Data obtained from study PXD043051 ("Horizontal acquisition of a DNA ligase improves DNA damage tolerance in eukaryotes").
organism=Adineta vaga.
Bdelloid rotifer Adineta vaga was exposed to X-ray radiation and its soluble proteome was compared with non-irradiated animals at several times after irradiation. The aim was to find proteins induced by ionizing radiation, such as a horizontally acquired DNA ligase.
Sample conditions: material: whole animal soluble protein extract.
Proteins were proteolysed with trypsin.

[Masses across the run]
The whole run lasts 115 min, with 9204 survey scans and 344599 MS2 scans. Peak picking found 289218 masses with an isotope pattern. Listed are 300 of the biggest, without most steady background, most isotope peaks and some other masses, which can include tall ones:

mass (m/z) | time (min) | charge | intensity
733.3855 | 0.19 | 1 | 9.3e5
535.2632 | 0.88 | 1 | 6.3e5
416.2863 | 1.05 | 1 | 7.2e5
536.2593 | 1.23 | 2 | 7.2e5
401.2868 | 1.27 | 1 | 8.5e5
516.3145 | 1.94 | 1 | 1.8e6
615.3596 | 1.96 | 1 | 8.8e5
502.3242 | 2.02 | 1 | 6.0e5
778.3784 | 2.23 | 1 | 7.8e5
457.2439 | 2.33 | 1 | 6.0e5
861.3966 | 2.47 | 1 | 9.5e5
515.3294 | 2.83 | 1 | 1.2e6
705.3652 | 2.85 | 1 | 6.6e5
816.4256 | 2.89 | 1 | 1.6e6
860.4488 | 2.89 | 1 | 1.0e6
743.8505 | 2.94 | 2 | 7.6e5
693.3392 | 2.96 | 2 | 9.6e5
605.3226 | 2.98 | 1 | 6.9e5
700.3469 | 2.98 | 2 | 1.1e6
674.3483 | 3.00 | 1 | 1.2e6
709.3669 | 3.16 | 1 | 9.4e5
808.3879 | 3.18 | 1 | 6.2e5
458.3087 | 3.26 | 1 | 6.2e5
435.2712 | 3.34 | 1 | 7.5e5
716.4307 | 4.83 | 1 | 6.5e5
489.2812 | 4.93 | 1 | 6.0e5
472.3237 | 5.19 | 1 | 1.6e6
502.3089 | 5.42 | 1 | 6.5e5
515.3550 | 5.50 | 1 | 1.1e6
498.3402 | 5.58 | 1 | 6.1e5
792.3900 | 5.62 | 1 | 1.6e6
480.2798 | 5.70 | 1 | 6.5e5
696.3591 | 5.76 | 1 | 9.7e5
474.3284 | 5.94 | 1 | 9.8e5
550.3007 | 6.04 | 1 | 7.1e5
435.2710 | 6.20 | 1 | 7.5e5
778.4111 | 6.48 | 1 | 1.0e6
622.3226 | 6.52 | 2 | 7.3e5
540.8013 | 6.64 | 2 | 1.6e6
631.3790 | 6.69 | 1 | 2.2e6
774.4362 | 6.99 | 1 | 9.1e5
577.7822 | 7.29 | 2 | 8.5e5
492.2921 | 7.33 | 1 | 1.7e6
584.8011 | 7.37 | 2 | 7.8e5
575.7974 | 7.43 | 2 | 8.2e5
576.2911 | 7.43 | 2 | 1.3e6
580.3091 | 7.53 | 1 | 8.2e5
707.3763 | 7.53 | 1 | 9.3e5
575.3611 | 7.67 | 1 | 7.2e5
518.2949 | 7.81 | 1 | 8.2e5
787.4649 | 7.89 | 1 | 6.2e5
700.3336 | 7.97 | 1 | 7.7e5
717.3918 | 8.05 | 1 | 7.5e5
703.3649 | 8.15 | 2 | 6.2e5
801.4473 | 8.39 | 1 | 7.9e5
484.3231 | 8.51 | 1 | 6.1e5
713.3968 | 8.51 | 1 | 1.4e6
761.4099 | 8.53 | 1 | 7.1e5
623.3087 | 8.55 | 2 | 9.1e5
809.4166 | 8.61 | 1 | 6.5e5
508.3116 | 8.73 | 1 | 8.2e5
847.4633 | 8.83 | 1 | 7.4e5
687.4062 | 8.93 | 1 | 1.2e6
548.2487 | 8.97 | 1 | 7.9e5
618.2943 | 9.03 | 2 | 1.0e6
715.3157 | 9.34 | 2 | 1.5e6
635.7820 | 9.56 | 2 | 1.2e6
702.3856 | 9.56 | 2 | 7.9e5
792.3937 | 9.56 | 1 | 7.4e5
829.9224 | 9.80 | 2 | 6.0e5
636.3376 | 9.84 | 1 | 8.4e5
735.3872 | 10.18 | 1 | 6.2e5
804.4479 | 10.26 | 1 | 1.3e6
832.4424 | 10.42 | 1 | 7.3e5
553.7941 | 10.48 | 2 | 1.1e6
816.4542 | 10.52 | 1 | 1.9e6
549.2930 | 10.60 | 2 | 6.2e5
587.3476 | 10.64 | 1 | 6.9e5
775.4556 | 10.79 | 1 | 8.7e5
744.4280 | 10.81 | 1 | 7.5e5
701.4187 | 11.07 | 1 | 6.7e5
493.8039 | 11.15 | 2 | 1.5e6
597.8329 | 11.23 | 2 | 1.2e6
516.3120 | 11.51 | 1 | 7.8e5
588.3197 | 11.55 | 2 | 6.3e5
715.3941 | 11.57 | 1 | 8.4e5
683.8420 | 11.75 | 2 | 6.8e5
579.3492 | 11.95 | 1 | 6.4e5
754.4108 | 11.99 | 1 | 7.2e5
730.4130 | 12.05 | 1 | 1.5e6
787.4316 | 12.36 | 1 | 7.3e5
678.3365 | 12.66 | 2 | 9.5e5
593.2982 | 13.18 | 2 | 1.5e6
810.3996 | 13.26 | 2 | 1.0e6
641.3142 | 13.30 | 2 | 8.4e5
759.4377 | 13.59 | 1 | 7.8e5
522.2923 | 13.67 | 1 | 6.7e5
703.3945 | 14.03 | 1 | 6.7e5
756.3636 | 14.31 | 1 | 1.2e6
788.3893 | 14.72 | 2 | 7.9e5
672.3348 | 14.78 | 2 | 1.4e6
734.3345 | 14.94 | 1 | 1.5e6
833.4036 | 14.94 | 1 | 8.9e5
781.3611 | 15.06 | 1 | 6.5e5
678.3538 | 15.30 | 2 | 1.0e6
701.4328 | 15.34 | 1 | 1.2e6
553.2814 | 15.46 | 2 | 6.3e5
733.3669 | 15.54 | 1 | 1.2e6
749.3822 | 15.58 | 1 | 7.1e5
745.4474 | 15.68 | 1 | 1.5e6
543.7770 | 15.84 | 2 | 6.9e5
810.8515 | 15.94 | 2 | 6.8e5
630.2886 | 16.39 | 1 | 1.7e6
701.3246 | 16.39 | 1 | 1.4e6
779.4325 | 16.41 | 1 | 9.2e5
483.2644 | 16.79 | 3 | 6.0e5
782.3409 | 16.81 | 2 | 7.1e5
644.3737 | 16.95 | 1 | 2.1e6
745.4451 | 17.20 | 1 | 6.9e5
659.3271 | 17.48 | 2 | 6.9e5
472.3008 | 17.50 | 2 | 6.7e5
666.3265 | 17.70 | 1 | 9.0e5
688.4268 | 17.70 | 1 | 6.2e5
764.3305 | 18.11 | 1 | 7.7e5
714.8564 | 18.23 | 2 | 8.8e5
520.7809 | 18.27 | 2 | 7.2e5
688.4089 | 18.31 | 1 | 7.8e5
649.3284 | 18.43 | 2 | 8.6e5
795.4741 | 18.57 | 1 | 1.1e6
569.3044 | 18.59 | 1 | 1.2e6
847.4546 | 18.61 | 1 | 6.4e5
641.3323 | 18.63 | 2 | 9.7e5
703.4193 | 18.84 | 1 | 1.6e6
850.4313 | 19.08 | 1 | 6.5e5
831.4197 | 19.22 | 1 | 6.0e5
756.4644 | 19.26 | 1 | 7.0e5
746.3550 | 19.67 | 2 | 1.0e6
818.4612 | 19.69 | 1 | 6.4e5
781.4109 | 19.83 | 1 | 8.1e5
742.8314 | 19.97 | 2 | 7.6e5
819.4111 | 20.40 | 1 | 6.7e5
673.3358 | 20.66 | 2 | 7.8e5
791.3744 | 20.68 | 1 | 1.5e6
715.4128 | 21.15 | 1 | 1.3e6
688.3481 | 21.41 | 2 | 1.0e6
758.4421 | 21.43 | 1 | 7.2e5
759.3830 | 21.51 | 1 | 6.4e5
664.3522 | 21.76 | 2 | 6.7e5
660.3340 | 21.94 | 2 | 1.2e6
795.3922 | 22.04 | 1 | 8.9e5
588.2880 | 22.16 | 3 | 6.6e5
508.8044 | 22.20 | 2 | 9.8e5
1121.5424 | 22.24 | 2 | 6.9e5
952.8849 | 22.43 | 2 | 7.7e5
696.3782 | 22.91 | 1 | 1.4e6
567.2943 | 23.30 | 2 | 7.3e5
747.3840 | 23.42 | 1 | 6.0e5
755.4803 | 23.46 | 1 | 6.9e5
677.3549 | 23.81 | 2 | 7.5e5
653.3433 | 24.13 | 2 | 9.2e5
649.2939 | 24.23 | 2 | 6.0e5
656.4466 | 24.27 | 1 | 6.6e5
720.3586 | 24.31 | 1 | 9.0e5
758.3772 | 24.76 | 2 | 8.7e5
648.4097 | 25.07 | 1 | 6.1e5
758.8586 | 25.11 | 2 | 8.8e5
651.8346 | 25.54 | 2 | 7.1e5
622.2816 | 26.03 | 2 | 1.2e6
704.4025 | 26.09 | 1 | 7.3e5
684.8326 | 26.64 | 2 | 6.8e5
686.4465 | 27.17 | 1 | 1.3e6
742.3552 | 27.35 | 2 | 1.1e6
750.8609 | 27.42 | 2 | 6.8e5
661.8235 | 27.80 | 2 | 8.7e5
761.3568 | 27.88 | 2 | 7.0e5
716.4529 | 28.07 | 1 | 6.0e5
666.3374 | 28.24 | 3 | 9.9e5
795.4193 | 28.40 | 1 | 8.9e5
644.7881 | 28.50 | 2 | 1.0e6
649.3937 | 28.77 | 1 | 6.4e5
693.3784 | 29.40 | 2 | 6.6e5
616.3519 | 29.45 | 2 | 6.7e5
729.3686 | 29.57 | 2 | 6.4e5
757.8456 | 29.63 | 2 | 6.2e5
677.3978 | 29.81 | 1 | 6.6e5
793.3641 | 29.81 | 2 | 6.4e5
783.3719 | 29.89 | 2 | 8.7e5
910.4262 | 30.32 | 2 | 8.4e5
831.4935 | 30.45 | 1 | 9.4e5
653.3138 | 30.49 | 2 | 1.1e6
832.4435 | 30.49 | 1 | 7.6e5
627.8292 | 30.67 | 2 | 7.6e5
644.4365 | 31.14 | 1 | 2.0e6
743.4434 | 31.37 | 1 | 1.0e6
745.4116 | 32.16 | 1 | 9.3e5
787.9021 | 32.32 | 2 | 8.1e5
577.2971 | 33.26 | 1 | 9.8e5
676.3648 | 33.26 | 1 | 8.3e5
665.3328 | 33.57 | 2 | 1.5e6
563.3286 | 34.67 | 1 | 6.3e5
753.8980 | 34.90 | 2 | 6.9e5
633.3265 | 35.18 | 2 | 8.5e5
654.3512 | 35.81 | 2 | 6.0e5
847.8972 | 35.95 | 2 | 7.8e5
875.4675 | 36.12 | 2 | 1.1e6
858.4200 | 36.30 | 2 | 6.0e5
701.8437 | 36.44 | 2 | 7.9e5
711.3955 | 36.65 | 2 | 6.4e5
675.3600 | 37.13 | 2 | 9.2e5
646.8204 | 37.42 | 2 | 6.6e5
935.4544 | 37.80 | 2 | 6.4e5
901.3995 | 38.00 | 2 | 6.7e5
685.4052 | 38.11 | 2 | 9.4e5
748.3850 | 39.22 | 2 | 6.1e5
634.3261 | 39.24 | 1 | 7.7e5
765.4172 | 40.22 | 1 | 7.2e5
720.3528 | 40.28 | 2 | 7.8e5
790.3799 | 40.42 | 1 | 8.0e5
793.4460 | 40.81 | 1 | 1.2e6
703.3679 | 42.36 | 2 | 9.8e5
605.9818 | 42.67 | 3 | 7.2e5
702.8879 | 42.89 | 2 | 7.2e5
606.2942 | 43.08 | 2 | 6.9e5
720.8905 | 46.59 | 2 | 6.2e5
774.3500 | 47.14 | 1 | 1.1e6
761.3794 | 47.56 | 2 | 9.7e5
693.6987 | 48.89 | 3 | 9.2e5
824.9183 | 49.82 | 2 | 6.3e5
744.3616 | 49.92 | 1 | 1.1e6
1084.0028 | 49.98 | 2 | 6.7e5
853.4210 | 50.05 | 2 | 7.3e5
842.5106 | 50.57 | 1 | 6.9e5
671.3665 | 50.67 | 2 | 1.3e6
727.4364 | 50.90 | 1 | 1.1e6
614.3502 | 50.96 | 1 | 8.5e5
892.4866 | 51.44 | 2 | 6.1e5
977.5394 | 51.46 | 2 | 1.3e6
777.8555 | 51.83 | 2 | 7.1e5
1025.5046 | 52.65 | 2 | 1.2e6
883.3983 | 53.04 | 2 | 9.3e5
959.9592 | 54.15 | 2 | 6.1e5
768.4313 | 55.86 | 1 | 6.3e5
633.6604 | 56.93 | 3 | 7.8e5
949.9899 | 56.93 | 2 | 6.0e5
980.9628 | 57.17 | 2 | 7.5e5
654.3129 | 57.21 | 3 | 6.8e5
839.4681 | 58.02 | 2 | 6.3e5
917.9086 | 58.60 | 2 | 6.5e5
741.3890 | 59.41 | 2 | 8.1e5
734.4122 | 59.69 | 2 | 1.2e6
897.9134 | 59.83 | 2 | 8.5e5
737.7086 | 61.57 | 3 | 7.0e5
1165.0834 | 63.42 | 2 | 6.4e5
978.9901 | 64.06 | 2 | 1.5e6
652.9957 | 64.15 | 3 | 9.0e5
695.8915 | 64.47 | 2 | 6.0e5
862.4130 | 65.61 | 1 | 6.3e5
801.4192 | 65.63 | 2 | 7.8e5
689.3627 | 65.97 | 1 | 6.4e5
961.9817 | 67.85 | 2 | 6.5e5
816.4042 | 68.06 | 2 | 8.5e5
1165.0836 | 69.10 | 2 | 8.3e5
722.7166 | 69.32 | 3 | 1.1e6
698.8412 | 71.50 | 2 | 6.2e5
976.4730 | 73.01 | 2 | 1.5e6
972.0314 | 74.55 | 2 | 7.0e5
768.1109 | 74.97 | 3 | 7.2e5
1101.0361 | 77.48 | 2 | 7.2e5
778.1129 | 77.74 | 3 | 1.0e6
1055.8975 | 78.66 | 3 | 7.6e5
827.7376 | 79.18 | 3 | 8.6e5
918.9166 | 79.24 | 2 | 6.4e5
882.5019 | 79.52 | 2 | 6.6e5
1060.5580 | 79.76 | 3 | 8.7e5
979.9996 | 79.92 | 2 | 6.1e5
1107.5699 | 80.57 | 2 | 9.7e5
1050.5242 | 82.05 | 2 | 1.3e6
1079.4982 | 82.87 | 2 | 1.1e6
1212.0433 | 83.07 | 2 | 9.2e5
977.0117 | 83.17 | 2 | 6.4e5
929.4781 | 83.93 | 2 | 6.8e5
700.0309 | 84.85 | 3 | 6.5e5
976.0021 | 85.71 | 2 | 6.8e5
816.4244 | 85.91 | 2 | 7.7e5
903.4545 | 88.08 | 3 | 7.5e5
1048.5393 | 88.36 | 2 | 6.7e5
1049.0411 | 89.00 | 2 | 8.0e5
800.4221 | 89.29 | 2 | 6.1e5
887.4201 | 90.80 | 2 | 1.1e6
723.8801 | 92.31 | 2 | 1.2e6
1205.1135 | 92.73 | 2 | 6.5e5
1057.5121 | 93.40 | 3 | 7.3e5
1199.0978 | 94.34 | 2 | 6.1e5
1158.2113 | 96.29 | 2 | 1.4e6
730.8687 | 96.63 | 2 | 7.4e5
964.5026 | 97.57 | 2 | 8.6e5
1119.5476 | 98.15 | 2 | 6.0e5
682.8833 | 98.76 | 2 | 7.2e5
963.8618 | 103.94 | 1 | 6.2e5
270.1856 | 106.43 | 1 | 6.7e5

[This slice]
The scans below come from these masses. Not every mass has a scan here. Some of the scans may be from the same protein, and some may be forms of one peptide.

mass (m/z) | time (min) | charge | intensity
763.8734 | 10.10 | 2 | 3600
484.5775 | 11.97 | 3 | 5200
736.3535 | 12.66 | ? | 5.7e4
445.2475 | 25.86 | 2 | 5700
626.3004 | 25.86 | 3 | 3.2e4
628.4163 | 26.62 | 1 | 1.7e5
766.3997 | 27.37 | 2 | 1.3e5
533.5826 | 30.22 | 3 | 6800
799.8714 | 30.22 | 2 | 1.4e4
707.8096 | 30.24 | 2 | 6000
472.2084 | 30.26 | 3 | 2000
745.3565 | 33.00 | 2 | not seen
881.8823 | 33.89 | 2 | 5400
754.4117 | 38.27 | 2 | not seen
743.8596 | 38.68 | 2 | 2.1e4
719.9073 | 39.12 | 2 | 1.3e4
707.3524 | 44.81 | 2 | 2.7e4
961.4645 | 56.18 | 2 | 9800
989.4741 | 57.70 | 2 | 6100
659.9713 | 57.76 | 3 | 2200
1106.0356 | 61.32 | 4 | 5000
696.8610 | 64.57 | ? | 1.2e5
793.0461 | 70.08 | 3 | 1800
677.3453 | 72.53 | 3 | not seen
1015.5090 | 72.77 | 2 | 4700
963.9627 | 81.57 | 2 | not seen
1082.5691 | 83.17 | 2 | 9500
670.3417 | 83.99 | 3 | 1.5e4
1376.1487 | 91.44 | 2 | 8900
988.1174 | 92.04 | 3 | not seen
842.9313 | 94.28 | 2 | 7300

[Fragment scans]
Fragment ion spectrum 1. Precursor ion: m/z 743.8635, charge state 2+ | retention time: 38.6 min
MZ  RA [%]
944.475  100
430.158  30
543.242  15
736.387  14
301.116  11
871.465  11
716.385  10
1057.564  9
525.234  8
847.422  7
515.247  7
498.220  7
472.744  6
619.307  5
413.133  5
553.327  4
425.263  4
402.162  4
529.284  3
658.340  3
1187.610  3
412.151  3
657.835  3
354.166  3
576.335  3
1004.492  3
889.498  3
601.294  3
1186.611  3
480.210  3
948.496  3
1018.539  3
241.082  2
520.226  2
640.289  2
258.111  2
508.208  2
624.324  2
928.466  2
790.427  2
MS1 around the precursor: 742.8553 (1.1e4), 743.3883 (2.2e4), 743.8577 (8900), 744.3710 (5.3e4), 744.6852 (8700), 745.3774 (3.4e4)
Call: GDQELPMYQIHR
Assignment confidence: confident
Protein: General transcription and DNA repair factor IIH helicase/translocase subunit XPB (EDS130_LOCUS3334, A0A813QPY3, Adineta ricciae)
Fragment ions: 258.111 is int QE; 301.116 is b3; 402.162 is a4; 412.151 is b4-18; 413.133 is b4-17; 425.263 is y3; 430.158 is b4; 472.744 is y7(2+); 515.247 is a5; 520.226 is int PMYQ; 525.234 is b5-18; 529.284 is y8(2+); 543.242 is b5; 553.327 is y4; 640.289 is b6; 657.835 is y10(2+); 658.340 is y10(2+)+i; 716.385 is y5; 847.422 is y6; 944.475 is y7; 1057.564 is y8; 1186.611 is y9; 1187.610 is y9+i

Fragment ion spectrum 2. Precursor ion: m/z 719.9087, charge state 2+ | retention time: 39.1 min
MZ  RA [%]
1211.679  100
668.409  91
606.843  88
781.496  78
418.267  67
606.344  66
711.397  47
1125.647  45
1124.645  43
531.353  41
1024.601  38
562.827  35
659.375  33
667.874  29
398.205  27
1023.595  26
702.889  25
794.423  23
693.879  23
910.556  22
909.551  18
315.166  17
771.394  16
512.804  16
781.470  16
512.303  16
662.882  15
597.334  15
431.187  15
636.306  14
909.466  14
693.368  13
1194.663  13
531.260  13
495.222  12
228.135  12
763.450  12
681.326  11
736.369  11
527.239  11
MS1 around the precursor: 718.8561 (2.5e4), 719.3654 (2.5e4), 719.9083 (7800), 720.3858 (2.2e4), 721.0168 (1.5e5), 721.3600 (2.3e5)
Call: NLSTNQIHLSALK
Assignment confidence: confident
Protein: Chorein N-terminal domain-containing protein (EDS130_LOCUS21770, A0A814RPU9, Adineta ricciae)
Fragment ions: 228.135 is b2; 315.166 is b3; 398.205 is b4-18; 418.267 is y4; 431.187 is int STNQ; 512.303 is y9(2+); 512.804 is y9(2+)+i; 531.353 is y5; 562.827 is y10(2+); 597.334 is y11-18(2+); 606.344 is y11(2+); 606.843 is y11(2+)+i; 662.882 is y12(2+); 668.409 is y6; 711.397 is parent-17(2+); 771.394 is b7; 781.496 is y7; 909.551 is y8; 1023.595 is y9; 1124.645 is y10; 1125.647 is y10+i; 1194.663 is y11-17; 1211.679 is y11

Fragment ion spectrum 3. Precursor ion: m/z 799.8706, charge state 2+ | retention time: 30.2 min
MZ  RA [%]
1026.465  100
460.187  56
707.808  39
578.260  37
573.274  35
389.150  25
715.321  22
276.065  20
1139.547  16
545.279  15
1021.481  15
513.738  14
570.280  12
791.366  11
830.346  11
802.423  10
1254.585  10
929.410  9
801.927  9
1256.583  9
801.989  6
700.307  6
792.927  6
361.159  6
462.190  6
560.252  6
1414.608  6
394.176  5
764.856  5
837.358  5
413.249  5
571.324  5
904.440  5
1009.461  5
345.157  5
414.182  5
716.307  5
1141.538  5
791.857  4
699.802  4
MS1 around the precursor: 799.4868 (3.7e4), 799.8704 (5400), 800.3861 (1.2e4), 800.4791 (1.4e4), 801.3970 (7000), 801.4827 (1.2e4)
Call: AIC(+57.02)DLPVDHPSC(+57.02)SK
Assignment confidence: confident
Protein: General transcription and DNA repair factor IIH helicase/translocase subunit XPB (EDS130_LOCUS3334, A0A813QPY3, Adineta ricciae)
Fragment ions: 276.065 is int C(+57.02)D; 345.157 is b3; 389.150 is int IC(+57.02)D; 394.176 is y3; 460.187 is b4; 513.738 is y9(2+); 545.279 is a5; 560.252 is y5-18; 570.280 is y10(2+); 573.274 is b5; 578.260 is y5; 707.808 is y12(2+); 715.321 is y6; 791.366 is parent-17(2+); 830.346 is y7; 929.410 is y8; 1021.481 is b9; 1026.465 is y9; 1139.547 is y10; 1254.585 is y11; 1414.608 is y12

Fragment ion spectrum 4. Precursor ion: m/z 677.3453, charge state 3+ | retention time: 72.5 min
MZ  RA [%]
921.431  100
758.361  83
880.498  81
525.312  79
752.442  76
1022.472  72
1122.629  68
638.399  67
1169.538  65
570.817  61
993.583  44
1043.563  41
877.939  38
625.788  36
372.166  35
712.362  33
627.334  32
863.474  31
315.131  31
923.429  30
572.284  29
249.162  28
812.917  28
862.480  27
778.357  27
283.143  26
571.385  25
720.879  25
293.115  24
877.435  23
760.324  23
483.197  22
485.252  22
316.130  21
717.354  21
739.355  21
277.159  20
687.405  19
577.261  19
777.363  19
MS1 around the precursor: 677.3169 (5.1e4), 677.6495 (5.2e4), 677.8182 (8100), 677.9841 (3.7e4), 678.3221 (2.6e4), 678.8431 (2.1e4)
Call: LYEANWMELQNLGHIAK
Assignment confidence: confident
Protein: General transcription and DNA repair factor IIH helicase/translocase subunit XPB (EDS130_LOCUS3334, A0A813QPY3, Adineta ricciae)
Fragment ions: 249.162 is a2; 277.159 is b2; 315.131 is int EAN; 372.166 is int ANW; 525.312 is y5; 627.334 is y11(2+); 638.399 is y6; 752.442 is y7; 760.324 is b6-17; 777.363 is b6; 812.917 is y14(2+); 863.474 is y8-17; 877.435 is y15(2+); 877.939 is y15(2+)+i; 880.498 is y8; 993.583 is y9; 1122.629 is y10

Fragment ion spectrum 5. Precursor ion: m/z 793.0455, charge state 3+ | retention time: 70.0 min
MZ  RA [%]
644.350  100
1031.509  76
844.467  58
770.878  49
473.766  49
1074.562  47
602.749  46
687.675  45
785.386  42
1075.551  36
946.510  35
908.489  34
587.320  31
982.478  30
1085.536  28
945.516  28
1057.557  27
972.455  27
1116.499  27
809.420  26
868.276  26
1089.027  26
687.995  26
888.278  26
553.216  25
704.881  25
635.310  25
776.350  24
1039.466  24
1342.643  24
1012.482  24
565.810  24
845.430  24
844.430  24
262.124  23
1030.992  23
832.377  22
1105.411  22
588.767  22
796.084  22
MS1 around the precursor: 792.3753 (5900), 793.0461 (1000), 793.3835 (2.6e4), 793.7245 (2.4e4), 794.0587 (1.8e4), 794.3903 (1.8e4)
Call: SNDPFEHYDVVETSLHFNVK
Assignment confidence: fairly confident
Protein: Chorein N-terminal domain-containing protein (EDS130_LOCUS21770, A0A814RPU9, Adineta ricciae)
Fragment ions: 553.216 is b9(2+); 587.320 is y10(2+); 602.749 is b10(2+); 644.350 is y5; 687.675 is y17(3+); 844.430 is y14(2+); 844.467 is y7; 945.516 is y8; 982.478 is y16(2+); 1030.992 is y17(2+); 1074.562 is y9; 1105.411 is b9

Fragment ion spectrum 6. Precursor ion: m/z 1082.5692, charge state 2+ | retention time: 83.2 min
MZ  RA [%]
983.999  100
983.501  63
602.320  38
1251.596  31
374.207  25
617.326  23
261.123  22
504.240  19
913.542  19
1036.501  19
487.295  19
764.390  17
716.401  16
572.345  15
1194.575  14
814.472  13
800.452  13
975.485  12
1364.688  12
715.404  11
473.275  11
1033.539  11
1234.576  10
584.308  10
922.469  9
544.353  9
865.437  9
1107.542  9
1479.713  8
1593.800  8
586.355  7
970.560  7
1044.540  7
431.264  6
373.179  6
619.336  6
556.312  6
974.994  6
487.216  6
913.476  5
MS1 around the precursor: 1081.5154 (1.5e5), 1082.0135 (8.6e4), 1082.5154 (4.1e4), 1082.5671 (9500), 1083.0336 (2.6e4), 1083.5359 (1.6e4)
Call: VVPYIIDLGSANGTFLNNQ(+0.98)K
Assignment confidence: tentative
Not ruled out: VVPYIIDLGSANGTFLN(+0.98)NQK (doubtful); VVPYIIDLGSANGTFLNN(+0.98)QK (doubtful)
Protein: General transcription and DNA repair factor IIH helicase/translocase subunit XPB (EDS130_LOCUS3334, A0A813QPY3, Adineta ricciae)
Fragment ions for the leading candidate: 261.123 is int PY; 373.179 is y3-17; 374.207 is int PYI; 473.275 is int VPYI; 487.216 is y4-17; 487.295 is int PYII; 504.240 is y4; 544.353 is a5; 572.345 is b5; 602.320 is int PYIID; 617.326 is y5; 715.404 is int PYIIDL; 764.390 is y6; 800.452 is b7; 865.437 is y7; 913.542 is b8; 922.469 is y8; 970.560 is b9; 974.994 is y18-17(2+); 983.501 is y18(2+); 983.999 is y18(2+)+i; 1036.501 is y9; 1107.542 is y10; 1194.575 is y11; 1234.576 is y12-17; 1251.596 is y12; 1364.688 is y13; 1479.713 is y14

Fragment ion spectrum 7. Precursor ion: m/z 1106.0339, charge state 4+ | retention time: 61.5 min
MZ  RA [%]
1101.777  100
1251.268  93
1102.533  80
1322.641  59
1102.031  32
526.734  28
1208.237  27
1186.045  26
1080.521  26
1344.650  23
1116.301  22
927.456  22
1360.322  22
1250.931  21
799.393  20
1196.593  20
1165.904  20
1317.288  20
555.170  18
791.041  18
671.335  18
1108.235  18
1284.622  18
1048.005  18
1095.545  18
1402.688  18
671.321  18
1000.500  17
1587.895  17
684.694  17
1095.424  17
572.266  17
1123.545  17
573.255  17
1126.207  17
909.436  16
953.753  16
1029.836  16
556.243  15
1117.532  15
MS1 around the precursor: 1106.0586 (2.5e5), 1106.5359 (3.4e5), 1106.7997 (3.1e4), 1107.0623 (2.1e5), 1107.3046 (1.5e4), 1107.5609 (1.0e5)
Call: unidentified

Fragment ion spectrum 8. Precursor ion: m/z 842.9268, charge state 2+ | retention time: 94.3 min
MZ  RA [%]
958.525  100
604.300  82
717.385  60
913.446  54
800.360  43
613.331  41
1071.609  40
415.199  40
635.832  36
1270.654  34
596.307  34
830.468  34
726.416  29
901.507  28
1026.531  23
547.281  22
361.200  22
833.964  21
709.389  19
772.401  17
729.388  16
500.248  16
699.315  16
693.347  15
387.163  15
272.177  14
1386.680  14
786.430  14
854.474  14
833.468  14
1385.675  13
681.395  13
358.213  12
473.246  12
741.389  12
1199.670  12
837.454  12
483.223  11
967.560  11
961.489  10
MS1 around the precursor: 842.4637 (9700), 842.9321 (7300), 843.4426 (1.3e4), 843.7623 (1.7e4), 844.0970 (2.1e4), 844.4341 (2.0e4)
Call: IWDPFLLATE(+14.02)YM(+15.99)R
Assignment confidence: doubtful
Protein: Myotubularin phosphatase domain-containing protein (JYZ213_LOCUS31668, A0A815CLX8, Adineta steineri), if the peptide is right
Fragment ions: 272.177 is a2; 358.213 is int PFL; 415.199 is b3; 635.832 is y10(2+); 693.347 is y11(2+); 772.401 is b6; 800.360 is y6; 913.446 is y7; 1026.531 is y8; 1270.654 is y10; 1385.675 is y11; 1386.680 is y11+i

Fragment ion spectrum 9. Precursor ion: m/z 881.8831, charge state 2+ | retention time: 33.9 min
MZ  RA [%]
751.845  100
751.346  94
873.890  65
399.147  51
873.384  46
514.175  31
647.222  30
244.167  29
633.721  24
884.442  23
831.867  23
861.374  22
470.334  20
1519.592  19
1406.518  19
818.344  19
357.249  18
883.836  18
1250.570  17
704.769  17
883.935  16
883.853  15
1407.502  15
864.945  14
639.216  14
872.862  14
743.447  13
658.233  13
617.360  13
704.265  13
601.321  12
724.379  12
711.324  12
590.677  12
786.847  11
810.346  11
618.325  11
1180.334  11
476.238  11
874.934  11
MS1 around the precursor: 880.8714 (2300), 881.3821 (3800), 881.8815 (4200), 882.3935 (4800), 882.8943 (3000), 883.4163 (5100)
Call: no confident match

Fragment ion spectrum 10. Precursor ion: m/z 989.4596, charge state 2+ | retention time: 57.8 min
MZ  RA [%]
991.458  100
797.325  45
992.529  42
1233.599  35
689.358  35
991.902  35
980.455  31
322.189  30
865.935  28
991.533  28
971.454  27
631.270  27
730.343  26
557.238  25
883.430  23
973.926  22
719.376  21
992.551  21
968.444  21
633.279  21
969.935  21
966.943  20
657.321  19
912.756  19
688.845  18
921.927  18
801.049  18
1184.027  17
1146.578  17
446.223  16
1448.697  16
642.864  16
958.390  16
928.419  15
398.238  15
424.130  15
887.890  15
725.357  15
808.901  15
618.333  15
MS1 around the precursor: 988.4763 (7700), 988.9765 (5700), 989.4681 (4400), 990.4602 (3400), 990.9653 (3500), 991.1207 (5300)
Call: C(+57.02)QEIEHPLLEEYDFR
Assignment confidence: tentative
Not ruled out: C(+57.02)QELEHPLLEEYDFR (doubtful)
Protein: General transcription and DNA repair factor IIH helicase/translocase subunit XPB (EDS130_LOCUS3334, A0A813QPY3, Adineta ricciae), if the peptide is right
Fragment ions for the leading candidate: 322.189 is y2; 797.325 is b6; 971.454 is y7; 980.455 is parent-18(2+)

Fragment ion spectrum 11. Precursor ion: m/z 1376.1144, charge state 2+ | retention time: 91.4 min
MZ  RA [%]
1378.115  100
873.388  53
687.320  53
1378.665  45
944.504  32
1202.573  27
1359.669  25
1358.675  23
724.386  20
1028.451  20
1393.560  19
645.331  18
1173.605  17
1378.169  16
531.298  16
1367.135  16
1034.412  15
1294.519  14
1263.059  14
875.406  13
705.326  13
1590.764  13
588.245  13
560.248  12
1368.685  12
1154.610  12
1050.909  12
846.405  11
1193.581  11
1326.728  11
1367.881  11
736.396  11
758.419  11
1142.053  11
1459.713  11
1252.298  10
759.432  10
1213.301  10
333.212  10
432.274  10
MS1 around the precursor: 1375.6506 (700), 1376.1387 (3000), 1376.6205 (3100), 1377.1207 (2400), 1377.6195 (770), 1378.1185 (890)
Call: VQC(+57.02)AEVWC(+57.02)QMTPDFFQEYVSVK
Assignment confidence: fairly confident
Protein: General transcription and DNA repair factor IIH helicase/translocase subunit XPB (EDS130_LOCUS3334, A0A813QPY3, Adineta ricciae)
Fragment ions: 333.212 is y3; 432.274 is y4; 560.248 is a5; 588.245 is b5; 687.320 is b6; 724.386 is y6; 873.388 is b7; 1358.675 is y11; 1359.669 is y11+i; 1367.135 is parent-18(2+); 1393.560 is b11; 1459.713 is y12; 1590.764 is y13

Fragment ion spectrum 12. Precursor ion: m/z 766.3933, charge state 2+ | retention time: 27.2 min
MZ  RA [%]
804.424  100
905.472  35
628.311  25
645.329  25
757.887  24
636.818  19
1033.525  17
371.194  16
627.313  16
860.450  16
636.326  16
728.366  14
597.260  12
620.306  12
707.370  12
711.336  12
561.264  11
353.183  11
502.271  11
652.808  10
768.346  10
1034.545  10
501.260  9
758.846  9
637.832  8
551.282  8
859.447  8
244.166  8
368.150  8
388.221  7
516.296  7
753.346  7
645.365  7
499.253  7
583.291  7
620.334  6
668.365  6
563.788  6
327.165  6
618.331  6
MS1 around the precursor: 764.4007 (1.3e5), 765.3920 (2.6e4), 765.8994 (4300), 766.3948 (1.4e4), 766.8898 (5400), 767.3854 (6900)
Call: LEQQQTPSTFQPK
Assignment confidence: confident
Protein: Chorein N-terminal domain-containing protein (EDS130_LOCUS21770, A0A814RPU9, Adineta ricciae)
Fragment ions: 244.166 is y2; 327.165 is int QTP; 353.183 is b3-18; 371.194 is b3; 499.253 is b4; 502.271 is y4-17; 561.264 is int PSTFQ; 620.334 is y5; 627.313 is b5; 636.326 is y11-18(2+); 636.818 is y11-17(2+); 645.329 is y11(2+); 707.370 is y6; 711.336 is b6-17; 728.366 is b6; 757.887 is parent-17(2+); 804.424 is y7; 905.472 is y8; 1033.525 is y9

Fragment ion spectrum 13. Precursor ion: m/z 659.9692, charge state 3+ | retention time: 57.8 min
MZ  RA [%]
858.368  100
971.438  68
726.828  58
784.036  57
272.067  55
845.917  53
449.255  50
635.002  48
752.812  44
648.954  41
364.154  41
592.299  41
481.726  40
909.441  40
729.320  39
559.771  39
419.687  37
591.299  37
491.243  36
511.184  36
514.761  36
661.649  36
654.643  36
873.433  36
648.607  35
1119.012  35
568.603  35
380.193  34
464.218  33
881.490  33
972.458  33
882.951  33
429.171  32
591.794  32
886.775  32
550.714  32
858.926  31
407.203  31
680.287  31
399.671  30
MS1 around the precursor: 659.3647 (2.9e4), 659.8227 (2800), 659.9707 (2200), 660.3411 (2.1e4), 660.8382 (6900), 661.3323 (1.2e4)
Call: C(+57.02)QEIEHPLLEEYDFR
Assignment confidence: tentative
Not ruled out: C(+57.02)QELEHPLLEEYDFR (doubtful)
Protein: General transcription and DNA repair factor IIH helicase/translocase subunit XPB (EDS130_LOCUS3334, A0A813QPY3, Adineta ricciae)
Fragment ions for the leading candidate: 272.067 is b2-17; 380.193 is int IEH; 591.299 is y9(2+); 729.320 is y5; 858.368 is y6; 909.441 is y14(2+); 971.438 is y7

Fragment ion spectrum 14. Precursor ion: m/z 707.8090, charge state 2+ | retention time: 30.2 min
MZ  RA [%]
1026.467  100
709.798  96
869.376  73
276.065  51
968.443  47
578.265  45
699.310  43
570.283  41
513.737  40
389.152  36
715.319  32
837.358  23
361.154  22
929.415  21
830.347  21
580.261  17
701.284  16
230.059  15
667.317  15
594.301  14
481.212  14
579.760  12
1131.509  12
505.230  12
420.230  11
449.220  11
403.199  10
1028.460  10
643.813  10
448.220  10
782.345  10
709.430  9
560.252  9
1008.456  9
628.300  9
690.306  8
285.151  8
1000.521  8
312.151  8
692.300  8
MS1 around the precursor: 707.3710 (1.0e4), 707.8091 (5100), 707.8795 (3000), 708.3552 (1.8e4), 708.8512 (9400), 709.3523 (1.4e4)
Compared with scan 3, this peptide measures about 184.12 Da lighter. The two peak together, so the shorter may have broken off the longer in the ion source. Recurring here: that scan's y5, y6, y7, y8, y9, y9(2+) and y10(2+). Shifted by that mass: that scan's b4 to 276.065 (b2 here), b5 to 389.152 (b3 here), b9 to 837.358 (b7 here).
Call: C(+57.02)DLPVDHPSC(+57.02)SK
Assignment confidence: confident
Protein: General transcription and DNA repair factor IIH helicase/translocase subunit XPB (EDS130_LOCUS3334, A0A813QPY3, Adineta ricciae)
Fragment ions: 276.065 is b2; 361.154 is a3; 389.152 is b3; 481.212 is y4; 513.737 is y9(2+); 560.252 is y5-18; 570.283 is y10(2+); 578.265 is y5; 715.319 is y6; 830.347 is y7; 837.358 is b7; 929.415 is y8; 1008.456 is y9-18; 1026.467 is y9

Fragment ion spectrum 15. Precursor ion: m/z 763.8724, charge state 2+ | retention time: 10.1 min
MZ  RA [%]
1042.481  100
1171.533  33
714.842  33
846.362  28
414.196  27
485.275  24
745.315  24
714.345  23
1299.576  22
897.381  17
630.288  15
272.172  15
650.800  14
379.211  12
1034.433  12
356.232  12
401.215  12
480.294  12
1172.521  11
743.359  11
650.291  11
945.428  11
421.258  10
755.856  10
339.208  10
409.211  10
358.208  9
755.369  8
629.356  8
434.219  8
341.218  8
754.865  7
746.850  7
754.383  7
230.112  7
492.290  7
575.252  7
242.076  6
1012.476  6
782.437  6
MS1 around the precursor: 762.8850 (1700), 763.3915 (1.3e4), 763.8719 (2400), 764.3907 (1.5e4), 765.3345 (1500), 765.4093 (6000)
Call: VKQEPVTDNDEPR
Assignment confidence: confident
Protein: General transcription and DNA repair factor IIH helicase/translocase subunit XPB (EDS130_LOCUS3334, A0A813QPY3, Adineta ricciae)
Fragment ions: 272.172 is y2; 339.208 is b3-17; 356.232 is b3; 401.215 is y3; 485.275 is b4; 630.288 is y5; 650.291 is y11(2+); 714.345 is y12(2+); 714.842 is y12(2+)+i; 745.315 is y6; 754.865 is parent-18(2+); 755.369 is parent-17(2+); 782.437 is b7; 846.362 is y7; 945.428 is y8; 1042.481 is y9; 1171.533 is y10; 1299.576 is y11

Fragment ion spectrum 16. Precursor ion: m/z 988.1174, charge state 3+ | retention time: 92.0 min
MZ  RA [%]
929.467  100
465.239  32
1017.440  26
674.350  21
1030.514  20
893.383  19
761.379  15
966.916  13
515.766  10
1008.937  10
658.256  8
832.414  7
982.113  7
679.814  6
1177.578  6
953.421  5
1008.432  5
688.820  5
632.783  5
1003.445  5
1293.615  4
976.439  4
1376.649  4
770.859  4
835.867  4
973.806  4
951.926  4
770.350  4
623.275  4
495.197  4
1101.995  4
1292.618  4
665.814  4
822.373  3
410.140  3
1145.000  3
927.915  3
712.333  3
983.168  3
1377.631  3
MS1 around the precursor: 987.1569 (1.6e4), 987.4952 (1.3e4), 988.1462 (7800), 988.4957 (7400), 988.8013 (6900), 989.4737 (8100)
Call: YDIWHFNAESIYMDFTPASPSESVR
Assignment confidence: fairly confident
Protein: Chorein N-terminal domain-containing protein (EDS130_LOCUS21770, A0A814RPU9, Adineta ricciae)
Fragment ions: 410.140 is int YMD; 465.239 is y9(2+); 515.766 is y10(2+); 623.275 is b10-18(2+); 674.350 is y6; 679.814 is b11-18(2+); 688.820 is b11(2+); 712.333 is y13(2+); 761.379 is y7; 770.350 is b12(2+); 770.859 is b12(2+)+i; 832.414 is y8; 835.867 is b13(2+); 893.383 is b14(2+); 929.467 is y9; 966.916 is b15(2+); 976.439 is b7; 982.113 is parent-18(3+); 1008.432 is b16-18(2+); 1008.937 is b16-17(2+); 1017.440 is b16(2+); 1030.514 is y10; 1145.000 is b19(2+); 1177.578 is y11; 1292.618 is y12; 1293.615 is y12+i; 1376.649 is b11

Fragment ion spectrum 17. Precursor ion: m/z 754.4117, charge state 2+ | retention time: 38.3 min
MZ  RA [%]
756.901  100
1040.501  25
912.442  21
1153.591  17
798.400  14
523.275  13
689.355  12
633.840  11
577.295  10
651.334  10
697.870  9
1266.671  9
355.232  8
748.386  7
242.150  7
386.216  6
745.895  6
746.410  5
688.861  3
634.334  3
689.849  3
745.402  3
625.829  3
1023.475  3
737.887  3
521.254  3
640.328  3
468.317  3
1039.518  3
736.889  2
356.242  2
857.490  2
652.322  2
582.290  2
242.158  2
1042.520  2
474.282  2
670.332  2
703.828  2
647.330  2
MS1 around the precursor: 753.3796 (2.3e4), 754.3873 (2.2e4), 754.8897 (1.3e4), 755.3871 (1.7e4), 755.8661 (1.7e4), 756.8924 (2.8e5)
Call: IQILQNFQHNPR
Assignment confidence: confident
Protein: General transcription and DNA repair factor IIH helicase/translocase subunit XPB (EDS130_LOCUS3334, A0A813QPY3, Adineta ricciae)
Fragment ions: 242.150 is b2; 355.232 is b3; 386.216 is y3; 468.317 is b4; 523.275 is y4; 577.295 is y9(2+); 633.840 is y10(2+); 651.334 is y5; 689.355 is y11-17(2+); 697.870 is y11(2+); 745.402 is parent-18(2+); 745.895 is parent-17(2+); 798.400 is y6; 857.490 is b7; 912.442 is y7; 1023.475 is y8-17; 1040.501 is y8; 1153.591 is y9; 1266.671 is y10

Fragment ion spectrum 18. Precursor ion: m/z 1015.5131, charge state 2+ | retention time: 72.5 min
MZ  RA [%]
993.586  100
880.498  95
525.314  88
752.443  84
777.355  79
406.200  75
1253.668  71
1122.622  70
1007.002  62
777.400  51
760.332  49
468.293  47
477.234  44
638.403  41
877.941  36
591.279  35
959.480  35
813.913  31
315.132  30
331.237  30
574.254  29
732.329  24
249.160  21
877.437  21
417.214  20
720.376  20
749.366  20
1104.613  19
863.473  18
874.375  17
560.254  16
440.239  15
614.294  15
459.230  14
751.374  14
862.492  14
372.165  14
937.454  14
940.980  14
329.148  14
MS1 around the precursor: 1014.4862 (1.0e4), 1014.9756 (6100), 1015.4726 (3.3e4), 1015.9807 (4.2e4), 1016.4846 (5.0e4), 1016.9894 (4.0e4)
Same neutral mass as scan 4, in a different charge state and at about the same time. Shared peaks include that scan's b6, y5, y6, y7, y8, y9, y10 and y15(2+).
Call: LYEANWMELQNLGHIAK
Assignment confidence: confident
Protein: General transcription and DNA repair factor IIH helicase/translocase subunit XPB (EDS130_LOCUS3334, A0A813QPY3, Adineta ricciae)
Fragment ions: 249.160 is a2; 315.132 is int EAN; 331.237 is y3; 372.165 is int ANW; 406.200 is b3; 459.230 is b4-18; 468.293 is y4; 477.234 is b4; 525.314 is y5; 560.254 is int WMEL; 574.254 is b5-17; 591.279 is b5; 638.403 is y6; 720.376 is y12(2+); 749.366 is a6; 752.443 is y7; 760.332 is b6-17; 777.355 is b6; 777.400 is y13(2+); 863.473 is y8-17; 877.437 is y15(2+); 877.941 is y15(2+)+i; 880.498 is y8; 993.586 is y9; 1007.002 is parent-17(2+); 1104.613 is y10-18; 1122.622 is y10; 1253.668 is y11

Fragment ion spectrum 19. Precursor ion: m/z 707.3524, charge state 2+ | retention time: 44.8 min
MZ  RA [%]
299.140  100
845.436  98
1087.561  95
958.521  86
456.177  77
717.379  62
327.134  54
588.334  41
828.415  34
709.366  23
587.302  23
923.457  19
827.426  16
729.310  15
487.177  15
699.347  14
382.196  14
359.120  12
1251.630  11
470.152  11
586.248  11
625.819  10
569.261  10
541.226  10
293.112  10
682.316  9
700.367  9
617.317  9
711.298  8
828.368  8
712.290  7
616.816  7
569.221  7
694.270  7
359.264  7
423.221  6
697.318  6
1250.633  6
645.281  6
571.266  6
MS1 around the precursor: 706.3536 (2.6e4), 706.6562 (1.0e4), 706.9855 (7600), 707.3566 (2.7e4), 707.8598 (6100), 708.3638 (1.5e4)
Call: YYELQENDVIK
Assignment confidence: confident
Protein: General transcription and DNA repair factor IIH helicase/translocase subunit XPB (EDS130_LOCUS3334, A0A813QPY3, Adineta ricciae)
Fragment ions: 293.112 is int YE; 299.140 is a2; 327.134 is b2; 359.120 is int END; 359.264 is y3; 423.221 is y7(2+); 456.177 is b3; 487.177 is int QEND; 569.261 is b4; 588.334 is y5; 616.816 is y10-18(2+); 617.317 is y10-18(2+)+i; 625.819 is y10(2+); 697.318 is b5; 717.379 is y6; 827.426 is y7-18; 828.415 is y7-17; 845.436 is y7; 958.521 is y8; 1087.561 is y9; 1250.633 is y10

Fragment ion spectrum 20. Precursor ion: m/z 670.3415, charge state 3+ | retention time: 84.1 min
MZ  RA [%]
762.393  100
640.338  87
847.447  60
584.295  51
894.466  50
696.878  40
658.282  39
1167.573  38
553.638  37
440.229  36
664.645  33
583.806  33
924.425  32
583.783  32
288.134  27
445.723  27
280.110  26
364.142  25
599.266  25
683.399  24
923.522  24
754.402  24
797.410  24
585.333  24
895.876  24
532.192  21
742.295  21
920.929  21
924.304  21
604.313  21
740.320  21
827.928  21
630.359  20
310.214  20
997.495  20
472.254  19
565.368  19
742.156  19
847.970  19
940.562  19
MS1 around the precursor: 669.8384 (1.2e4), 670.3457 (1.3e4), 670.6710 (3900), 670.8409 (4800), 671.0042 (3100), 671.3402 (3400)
Call: EWGLMILDEVHTIPAER
Assignment confidence: tentative
Not ruled out: EWGLMLLDEVHTIPAER (doubtful)
Protein: General transcription and DNA repair factor IIH helicase/translocase subunit XPB (EDS130_LOCUS3334, A0A813QPY3, Adineta ricciae)
Fragment ions for the leading candidate: 288.134 is a2; 472.254 is y4; 583.783 is y10(2+); 585.333 is y5; 599.266 is b5-18; 640.338 is y11(2+); 696.878 is y12(2+); 762.393 is y13(2+); 847.447 is y15(2+)

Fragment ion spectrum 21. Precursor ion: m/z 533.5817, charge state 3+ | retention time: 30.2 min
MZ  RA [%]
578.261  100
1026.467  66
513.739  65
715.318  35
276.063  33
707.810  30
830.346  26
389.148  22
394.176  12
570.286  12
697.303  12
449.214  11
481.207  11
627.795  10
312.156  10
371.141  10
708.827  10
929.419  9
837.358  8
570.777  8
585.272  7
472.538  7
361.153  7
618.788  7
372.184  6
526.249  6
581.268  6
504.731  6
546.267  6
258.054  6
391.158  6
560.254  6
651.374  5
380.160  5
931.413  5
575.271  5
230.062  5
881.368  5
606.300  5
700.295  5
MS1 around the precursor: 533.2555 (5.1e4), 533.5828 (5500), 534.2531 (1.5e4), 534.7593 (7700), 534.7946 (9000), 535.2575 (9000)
The same neutral mass as scan 3, at another charge and at about the same time. Shared peaks include scan 3's y5, y6, y7, y8, y9, y9(2+), y10(2+) and y12(2+).
Call: AIC(+57.02)DLPVDHPSC(+57.02)SK
Assignment confidence: confident
Protein: General transcription and DNA repair factor IIH helicase/translocase subunit XPB (EDS130_LOCUS3334, A0A813QPY3, Adineta ricciae)
Fragment ions: 276.063 is int C(+57.02)D; 312.156 is int PVD; 389.148 is int IC(+57.02)D; 394.176 is y3; 449.214 is int PVDH; 481.207 is y4; 504.731 is y9-18(2+); 513.739 is y9(2+); 546.267 is int PVDHP; 560.254 is y5-18; 570.286 is y10(2+); 578.261 is y5; 618.788 is y11-18(2+); 627.795 is y11(2+); 697.303 is y6-18; 707.810 is y12(2+); 715.318 is y6; 830.346 is y7; 929.419 is y8; 1026.467 is y9

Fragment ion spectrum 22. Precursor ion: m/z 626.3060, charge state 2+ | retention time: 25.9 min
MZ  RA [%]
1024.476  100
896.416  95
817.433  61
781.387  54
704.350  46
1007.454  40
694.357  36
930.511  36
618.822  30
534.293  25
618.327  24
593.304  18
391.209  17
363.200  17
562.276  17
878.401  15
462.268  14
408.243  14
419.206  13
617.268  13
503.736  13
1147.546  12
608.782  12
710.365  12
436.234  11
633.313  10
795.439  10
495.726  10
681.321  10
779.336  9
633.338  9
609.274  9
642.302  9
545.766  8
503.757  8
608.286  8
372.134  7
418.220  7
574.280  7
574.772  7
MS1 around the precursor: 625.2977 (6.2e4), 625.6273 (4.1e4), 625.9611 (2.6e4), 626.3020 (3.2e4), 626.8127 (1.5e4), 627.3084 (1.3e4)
Call: NLQDSTMVTSR
Assignment confidence: confident
Protein: Chorein N-terminal domain-containing protein (EDS130_LOCUS21770, A0A814RPU9, Adineta ricciae)
Fragment ions: 363.200 is y3; 462.268 is y4; 503.736 is y9-18(2+); 593.304 is y5; 694.357 is y6; 781.387 is y7; 878.401 is y8-18; 896.416 is y8; 1007.454 is y9-17; 1024.476 is y9

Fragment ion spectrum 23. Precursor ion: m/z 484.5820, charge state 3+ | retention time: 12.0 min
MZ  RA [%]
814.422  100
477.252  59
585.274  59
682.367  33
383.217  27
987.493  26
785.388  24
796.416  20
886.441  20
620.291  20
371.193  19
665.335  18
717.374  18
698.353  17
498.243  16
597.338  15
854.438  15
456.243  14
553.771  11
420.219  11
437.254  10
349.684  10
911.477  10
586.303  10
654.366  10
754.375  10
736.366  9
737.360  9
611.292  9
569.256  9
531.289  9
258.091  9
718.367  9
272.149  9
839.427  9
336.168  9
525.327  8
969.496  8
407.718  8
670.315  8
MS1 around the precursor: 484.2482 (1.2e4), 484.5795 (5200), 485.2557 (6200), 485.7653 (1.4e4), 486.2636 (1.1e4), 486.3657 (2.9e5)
Call: LVDHTTSLSDHAR
Assignment confidence: confident
Protein: Myotubularin phosphatase domain-containing protein (JYZ213_LOCUS31668, A0A815CLX8, Adineta steineri)
Fragment ions: 349.684 is y6(2+); 383.217 is y3; 498.243 is y4; 553.771 is y10-18(2+); 585.274 is y5; 611.292 is y11-18(2+); 620.291 is y11(2+); 736.366 is b7-18; 754.375 is b7; 785.388 is y7; 886.441 is y8; 987.493 is y9

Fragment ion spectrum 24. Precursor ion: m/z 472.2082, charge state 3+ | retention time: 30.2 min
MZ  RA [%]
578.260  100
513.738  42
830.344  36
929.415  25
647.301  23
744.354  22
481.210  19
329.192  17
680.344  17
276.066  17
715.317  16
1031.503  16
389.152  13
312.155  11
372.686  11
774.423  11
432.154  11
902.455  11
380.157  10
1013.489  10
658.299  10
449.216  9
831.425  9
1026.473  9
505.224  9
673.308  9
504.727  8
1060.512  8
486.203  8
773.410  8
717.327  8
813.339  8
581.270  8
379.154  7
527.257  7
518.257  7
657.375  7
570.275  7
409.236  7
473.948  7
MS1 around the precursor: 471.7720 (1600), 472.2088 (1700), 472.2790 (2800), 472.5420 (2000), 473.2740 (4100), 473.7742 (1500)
The same neutral mass as scan 14, at another charge and at about the same time. Recurring here: scan 14's y4, y5, y6, y7, y8, y9, y9(2+) and y10(2+).
Call: C(+57.02)DLPVDHPSC(+57.02)SK
Assignment confidence: confident
Protein: General transcription and DNA repair factor IIH helicase/translocase subunit XPB (EDS130_LOCUS3334, A0A813QPY3, Adineta ricciae)
Fragment ions: 276.066 is b2; 312.155 is int PVD; 389.152 is b3; 432.154 is int PSC(+57.02)S; 449.216 is int PVDH; 481.210 is y4; 486.203 is b4; 504.727 is y9-18(2+); 505.224 is y9-17(2+); 513.738 is y9(2+); 570.275 is y10(2+); 578.260 is y5; 715.317 is y6; 830.344 is y7; 929.415 is y8; 1026.473 is y9

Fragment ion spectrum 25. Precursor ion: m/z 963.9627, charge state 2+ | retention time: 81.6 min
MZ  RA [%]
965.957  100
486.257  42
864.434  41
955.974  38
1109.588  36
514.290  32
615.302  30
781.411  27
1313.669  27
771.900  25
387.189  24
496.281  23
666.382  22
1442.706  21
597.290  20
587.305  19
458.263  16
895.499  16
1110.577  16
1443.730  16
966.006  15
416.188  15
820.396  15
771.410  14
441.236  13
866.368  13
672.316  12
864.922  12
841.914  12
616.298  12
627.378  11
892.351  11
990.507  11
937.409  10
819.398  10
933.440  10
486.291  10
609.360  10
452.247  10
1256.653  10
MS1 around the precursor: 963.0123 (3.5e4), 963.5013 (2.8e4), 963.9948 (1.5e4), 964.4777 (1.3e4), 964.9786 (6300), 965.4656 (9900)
Call: TIDLALFDTAGQEDFDR
Assignment confidence: leaning
Protein: Uncharacterized protein (XAT740_LOCUS17020, A0A814M630, Adineta ricciae), if the peptide is right
Fragment ions: 486.291 is a5; 496.281 is b5-18; 514.290 is b5; 609.360 is b6-18; 627.378 is b6; 866.368 is y7; 937.409 is y8; 990.507 is b9
Likely co-fragmented peptide: SIGEVEGFNTIDTLTGFK, charge 2, m/z 964.49; its peaks: 387.189 is b4; 486.257 is b5; 615.302 is b6; 666.382 is y6; 781.411 is y7; 819.398 is b8; 933.440 is b9; 1109.588 is y10; 1256.653 is y11

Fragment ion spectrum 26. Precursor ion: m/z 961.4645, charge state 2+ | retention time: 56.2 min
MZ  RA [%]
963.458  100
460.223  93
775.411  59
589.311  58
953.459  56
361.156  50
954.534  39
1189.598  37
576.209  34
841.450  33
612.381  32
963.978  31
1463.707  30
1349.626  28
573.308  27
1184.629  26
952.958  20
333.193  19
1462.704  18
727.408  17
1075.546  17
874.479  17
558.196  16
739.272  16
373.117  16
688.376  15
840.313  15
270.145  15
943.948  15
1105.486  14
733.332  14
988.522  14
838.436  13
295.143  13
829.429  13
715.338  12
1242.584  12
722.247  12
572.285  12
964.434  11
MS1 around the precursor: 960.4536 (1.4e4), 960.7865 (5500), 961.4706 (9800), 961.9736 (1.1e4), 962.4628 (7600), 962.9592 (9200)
Call: SC(+57.02)LVLC(+57.02)NSNVSVQQWK
Assignment confidence: confident
Protein: General transcription and DNA repair factor IIH helicase/translocase subunit XPB (EDS130_LOCUS3334, A0A813QPY3, Adineta ricciae)
Fragment ions: 333.193 is y2; 361.156 is b3; 460.223 is b4; 572.285 is y4-17; 573.308 is b5; 589.311 is y4; 688.376 is y5; 733.332 is b6; 775.411 is y6; 829.429 is y14-17(2+); 874.479 is y7; 952.958 is parent-17(2+); 988.522 is y8; 1075.546 is y9; 1189.598 is y10; 1349.626 is y11; 1462.704 is y12; 1463.707 is y12+i
Likely co-fragmented peptide: ETC(+57.02)NAYTELNDPLVQR, charge 2, m/z 961.95; its peaks: 576.209 is b5; 612.381 is y5; 727.408 is y6; 739.272 is b6; 841.450 is y7; 954.534 is y8; 1184.629 is y10

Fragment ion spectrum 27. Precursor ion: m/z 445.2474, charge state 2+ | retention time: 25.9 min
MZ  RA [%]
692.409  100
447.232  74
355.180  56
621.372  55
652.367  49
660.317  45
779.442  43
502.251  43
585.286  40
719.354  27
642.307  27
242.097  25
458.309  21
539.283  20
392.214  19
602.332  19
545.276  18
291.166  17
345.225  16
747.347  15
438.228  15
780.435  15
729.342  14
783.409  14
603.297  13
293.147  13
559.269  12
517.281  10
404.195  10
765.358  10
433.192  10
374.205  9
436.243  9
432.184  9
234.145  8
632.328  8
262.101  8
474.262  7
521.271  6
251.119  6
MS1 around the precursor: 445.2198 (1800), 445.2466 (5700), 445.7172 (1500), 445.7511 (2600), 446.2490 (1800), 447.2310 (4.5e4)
Call: QS(-18.01)AYLIGR
Assignment confidence: doubtful
Protein: General transcription and DNA repair factor IIH helicase/translocase subunit XPB (EDS130_LOCUS3334, A0A813QPY3, Adineta ricciae), if the peptide is right
Fragment ions: 345.225 is y3; 404.195 is a4; 432.184 is b4; 436.243 is parent-18(2+); 458.309 is y4; 517.281 is a5; 545.276 is b5; 621.372 is y5; 692.409 is y6

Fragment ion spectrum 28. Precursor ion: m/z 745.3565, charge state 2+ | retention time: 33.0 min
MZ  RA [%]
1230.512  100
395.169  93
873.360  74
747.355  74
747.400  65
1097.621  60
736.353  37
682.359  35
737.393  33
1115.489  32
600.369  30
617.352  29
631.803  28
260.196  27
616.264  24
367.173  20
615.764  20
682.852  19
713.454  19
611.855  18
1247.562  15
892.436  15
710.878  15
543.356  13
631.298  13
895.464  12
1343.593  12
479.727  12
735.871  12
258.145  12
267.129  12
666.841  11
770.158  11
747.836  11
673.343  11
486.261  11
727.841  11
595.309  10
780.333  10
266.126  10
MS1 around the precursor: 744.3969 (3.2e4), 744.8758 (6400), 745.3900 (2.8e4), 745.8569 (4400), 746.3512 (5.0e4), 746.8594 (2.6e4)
Call: IDRDEEDIEDLK
Assignment confidence: tentative
Not ruled out: IDRDEEDLEDLK (doubtful)
Protein: General transcription and DNA repair factor IIH helicase/translocase subunit XPB (EDS130_LOCUS3334, A0A813QPY3, Adineta ricciae)
Fragment ions for the leading candidate: 260.196 is y2; 486.261 is y4-18; 615.764 is b10(2+); 616.264 is b10(2+)+i; 617.352 is y5; 631.298 is y10(2+); 736.353 is parent-18(2+); 873.360 is b7; 1115.489 is b9; 1230.512 is b10; 1343.593 is b11

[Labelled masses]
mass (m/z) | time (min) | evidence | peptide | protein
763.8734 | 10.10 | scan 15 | VKQEPVTDNDEPR | General transcription and DNA repair factor IIH helicase/translocase subunit XPB (A0A813QPY3)
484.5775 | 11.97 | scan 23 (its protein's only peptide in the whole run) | LVDHTTSLSDHAR | Myotubularin phosphatase domain-containing protein (A0A815CLX8) (rests on one peptide)
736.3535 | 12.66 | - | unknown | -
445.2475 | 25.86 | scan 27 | QS(-18.01)AYLIGR (only a guess) | General transcription and DNA repair factor IIH helicase/translocase subunit XPB (A0A813QPY3), if the peptide is right
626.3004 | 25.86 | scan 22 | NLQDSTMVTSR | Chorein N-terminal domain-containing protein (A0A814RPU9)
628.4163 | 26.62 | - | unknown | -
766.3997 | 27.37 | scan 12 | LEQQQTPSTFQPK | Chorein N-terminal domain-containing protein (A0A814RPU9)
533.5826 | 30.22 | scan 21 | AIC(+57.02)DLPVDHPSC(+57.02)SK | General transcription and DNA repair factor IIH helicase/translocase subunit XPB (A0A813QPY3)
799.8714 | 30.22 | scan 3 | AIC(+57.02)DLPVDHPSC(+57.02)SK | General transcription and DNA repair factor IIH helicase/translocase subunit XPB (A0A813QPY3)
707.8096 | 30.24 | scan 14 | C(+57.02)DLPVDHPSC(+57.02)SK | General transcription and DNA repair factor IIH helicase/translocase subunit XPB (A0A813QPY3)
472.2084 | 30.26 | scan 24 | C(+57.02)DLPVDHPSC(+57.02)SK | General transcription and DNA repair factor IIH helicase/translocase subunit XPB (A0A813QPY3)
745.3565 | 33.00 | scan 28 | IDRDEEDIEDLK (I or L uncertain) | General transcription and DNA repair factor IIH helicase/translocase subunit XPB (A0A813QPY3)
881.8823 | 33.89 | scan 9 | unknown | -
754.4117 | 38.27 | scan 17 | IQILQNFQHNPR | General transcription and DNA repair factor IIH helicase/translocase subunit XPB (A0A813QPY3)
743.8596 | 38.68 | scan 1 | GDQELPMYQIHR | General transcription and DNA repair factor IIH helicase/translocase subunit XPB (A0A813QPY3)
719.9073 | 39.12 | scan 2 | NLSTNQIHLSALK | Chorein N-terminal domain-containing protein (A0A814RPU9)
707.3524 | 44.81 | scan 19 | YYELQENDVIK | General transcription and DNA repair factor IIH helicase/translocase subunit XPB (A0A813QPY3)
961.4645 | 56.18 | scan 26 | SC(+57.02)LVLC(+57.02)NSNVSVQQWK | General transcription and DNA repair factor IIH helicase/translocase subunit XPB (A0A813QPY3)
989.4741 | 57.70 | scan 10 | C(+57.02)QEIEHPLLEEYDFR (only a guess) | General transcription and DNA repair factor IIH helicase/translocase subunit XPB (A0A813QPY3), if the peptide is right
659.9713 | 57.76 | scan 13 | C(+57.02)QEIEHPLLEEYDFR (I or L uncertain) | General transcription and DNA repair factor IIH helicase/translocase subunit XPB (A0A813QPY3)
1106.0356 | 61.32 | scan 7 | unknown | -
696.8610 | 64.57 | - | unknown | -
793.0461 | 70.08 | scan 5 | SNDPFEHYDVVETSLHFNVK | Chorein N-terminal domain-containing protein (A0A814RPU9)
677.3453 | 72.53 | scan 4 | LYEANWMELQNLGHIAK | General transcription and DNA repair factor IIH helicase/translocase subunit XPB (A0A813QPY3)
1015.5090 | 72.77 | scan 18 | LYEANWMELQNLGHIAK | General transcription and DNA repair factor IIH helicase/translocase subunit XPB (A0A813QPY3)
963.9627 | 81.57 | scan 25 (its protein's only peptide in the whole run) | TIDLALFDTAGQEDFDR (uncertain) | Uncharacterized protein (A0A814M630), if the peptide is right (rests on one peptide)
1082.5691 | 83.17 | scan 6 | VVPYIIDLGSANGTFLNNQ(+0.98)K (site uncertain) | General transcription and DNA repair factor IIH helicase/translocase subunit XPB (A0A813QPY3)
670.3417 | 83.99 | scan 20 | EWGLMILDEVHTIPAER (I or L uncertain) | General transcription and DNA repair factor IIH helicase/translocase subunit XPB (A0A813QPY3)
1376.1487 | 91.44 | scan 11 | VQC(+57.02)AEVWC(+57.02)QMTPDFFQEYVSVK | General transcription and DNA repair factor IIH helicase/translocase subunit XPB (A0A813QPY3)
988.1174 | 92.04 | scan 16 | YDIWHFNAESIYMDFTPASPSESVR | Chorein N-terminal domain-containing protein (A0A814RPU9)
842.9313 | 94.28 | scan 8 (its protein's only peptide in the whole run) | IWDPFLLATE(+14.02)YM(+15.99)R (only a guess) | Myotubularin phosphatase domain-containing protein (A0A815CLX8), if the peptide is right (rests on one peptide)

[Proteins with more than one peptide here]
- Scans 1, 3, 4, 6, 11, 13, 14, 15, 17, 18, 19, 20, 21, 24, 26 and 28: 13 peptides of General transcription and DNA repair factor IIH helicase/translocase subunit XPB (EDS130_LOCUS3334, A0A813QPY3, Adineta ricciae). These scans cover residues 52-64, 155-166, 177-190, 213-232, 238-248, 581-592, 610-624, 686-701, 760-776, 814-852 and 918-929 of its 1115 residues. Scans 10 and 27 may belong here too.
- Scans 2, 5, 12, 16 and 22: 5 peptides of Chorein N-terminal domain-containing protein (EDS130_LOCUS21770, A0A814RPU9, Adineta ricciae). These scans cover residues 19-31, 223-233, 282-294, 316-335 and 711-735 of its 1292 residues.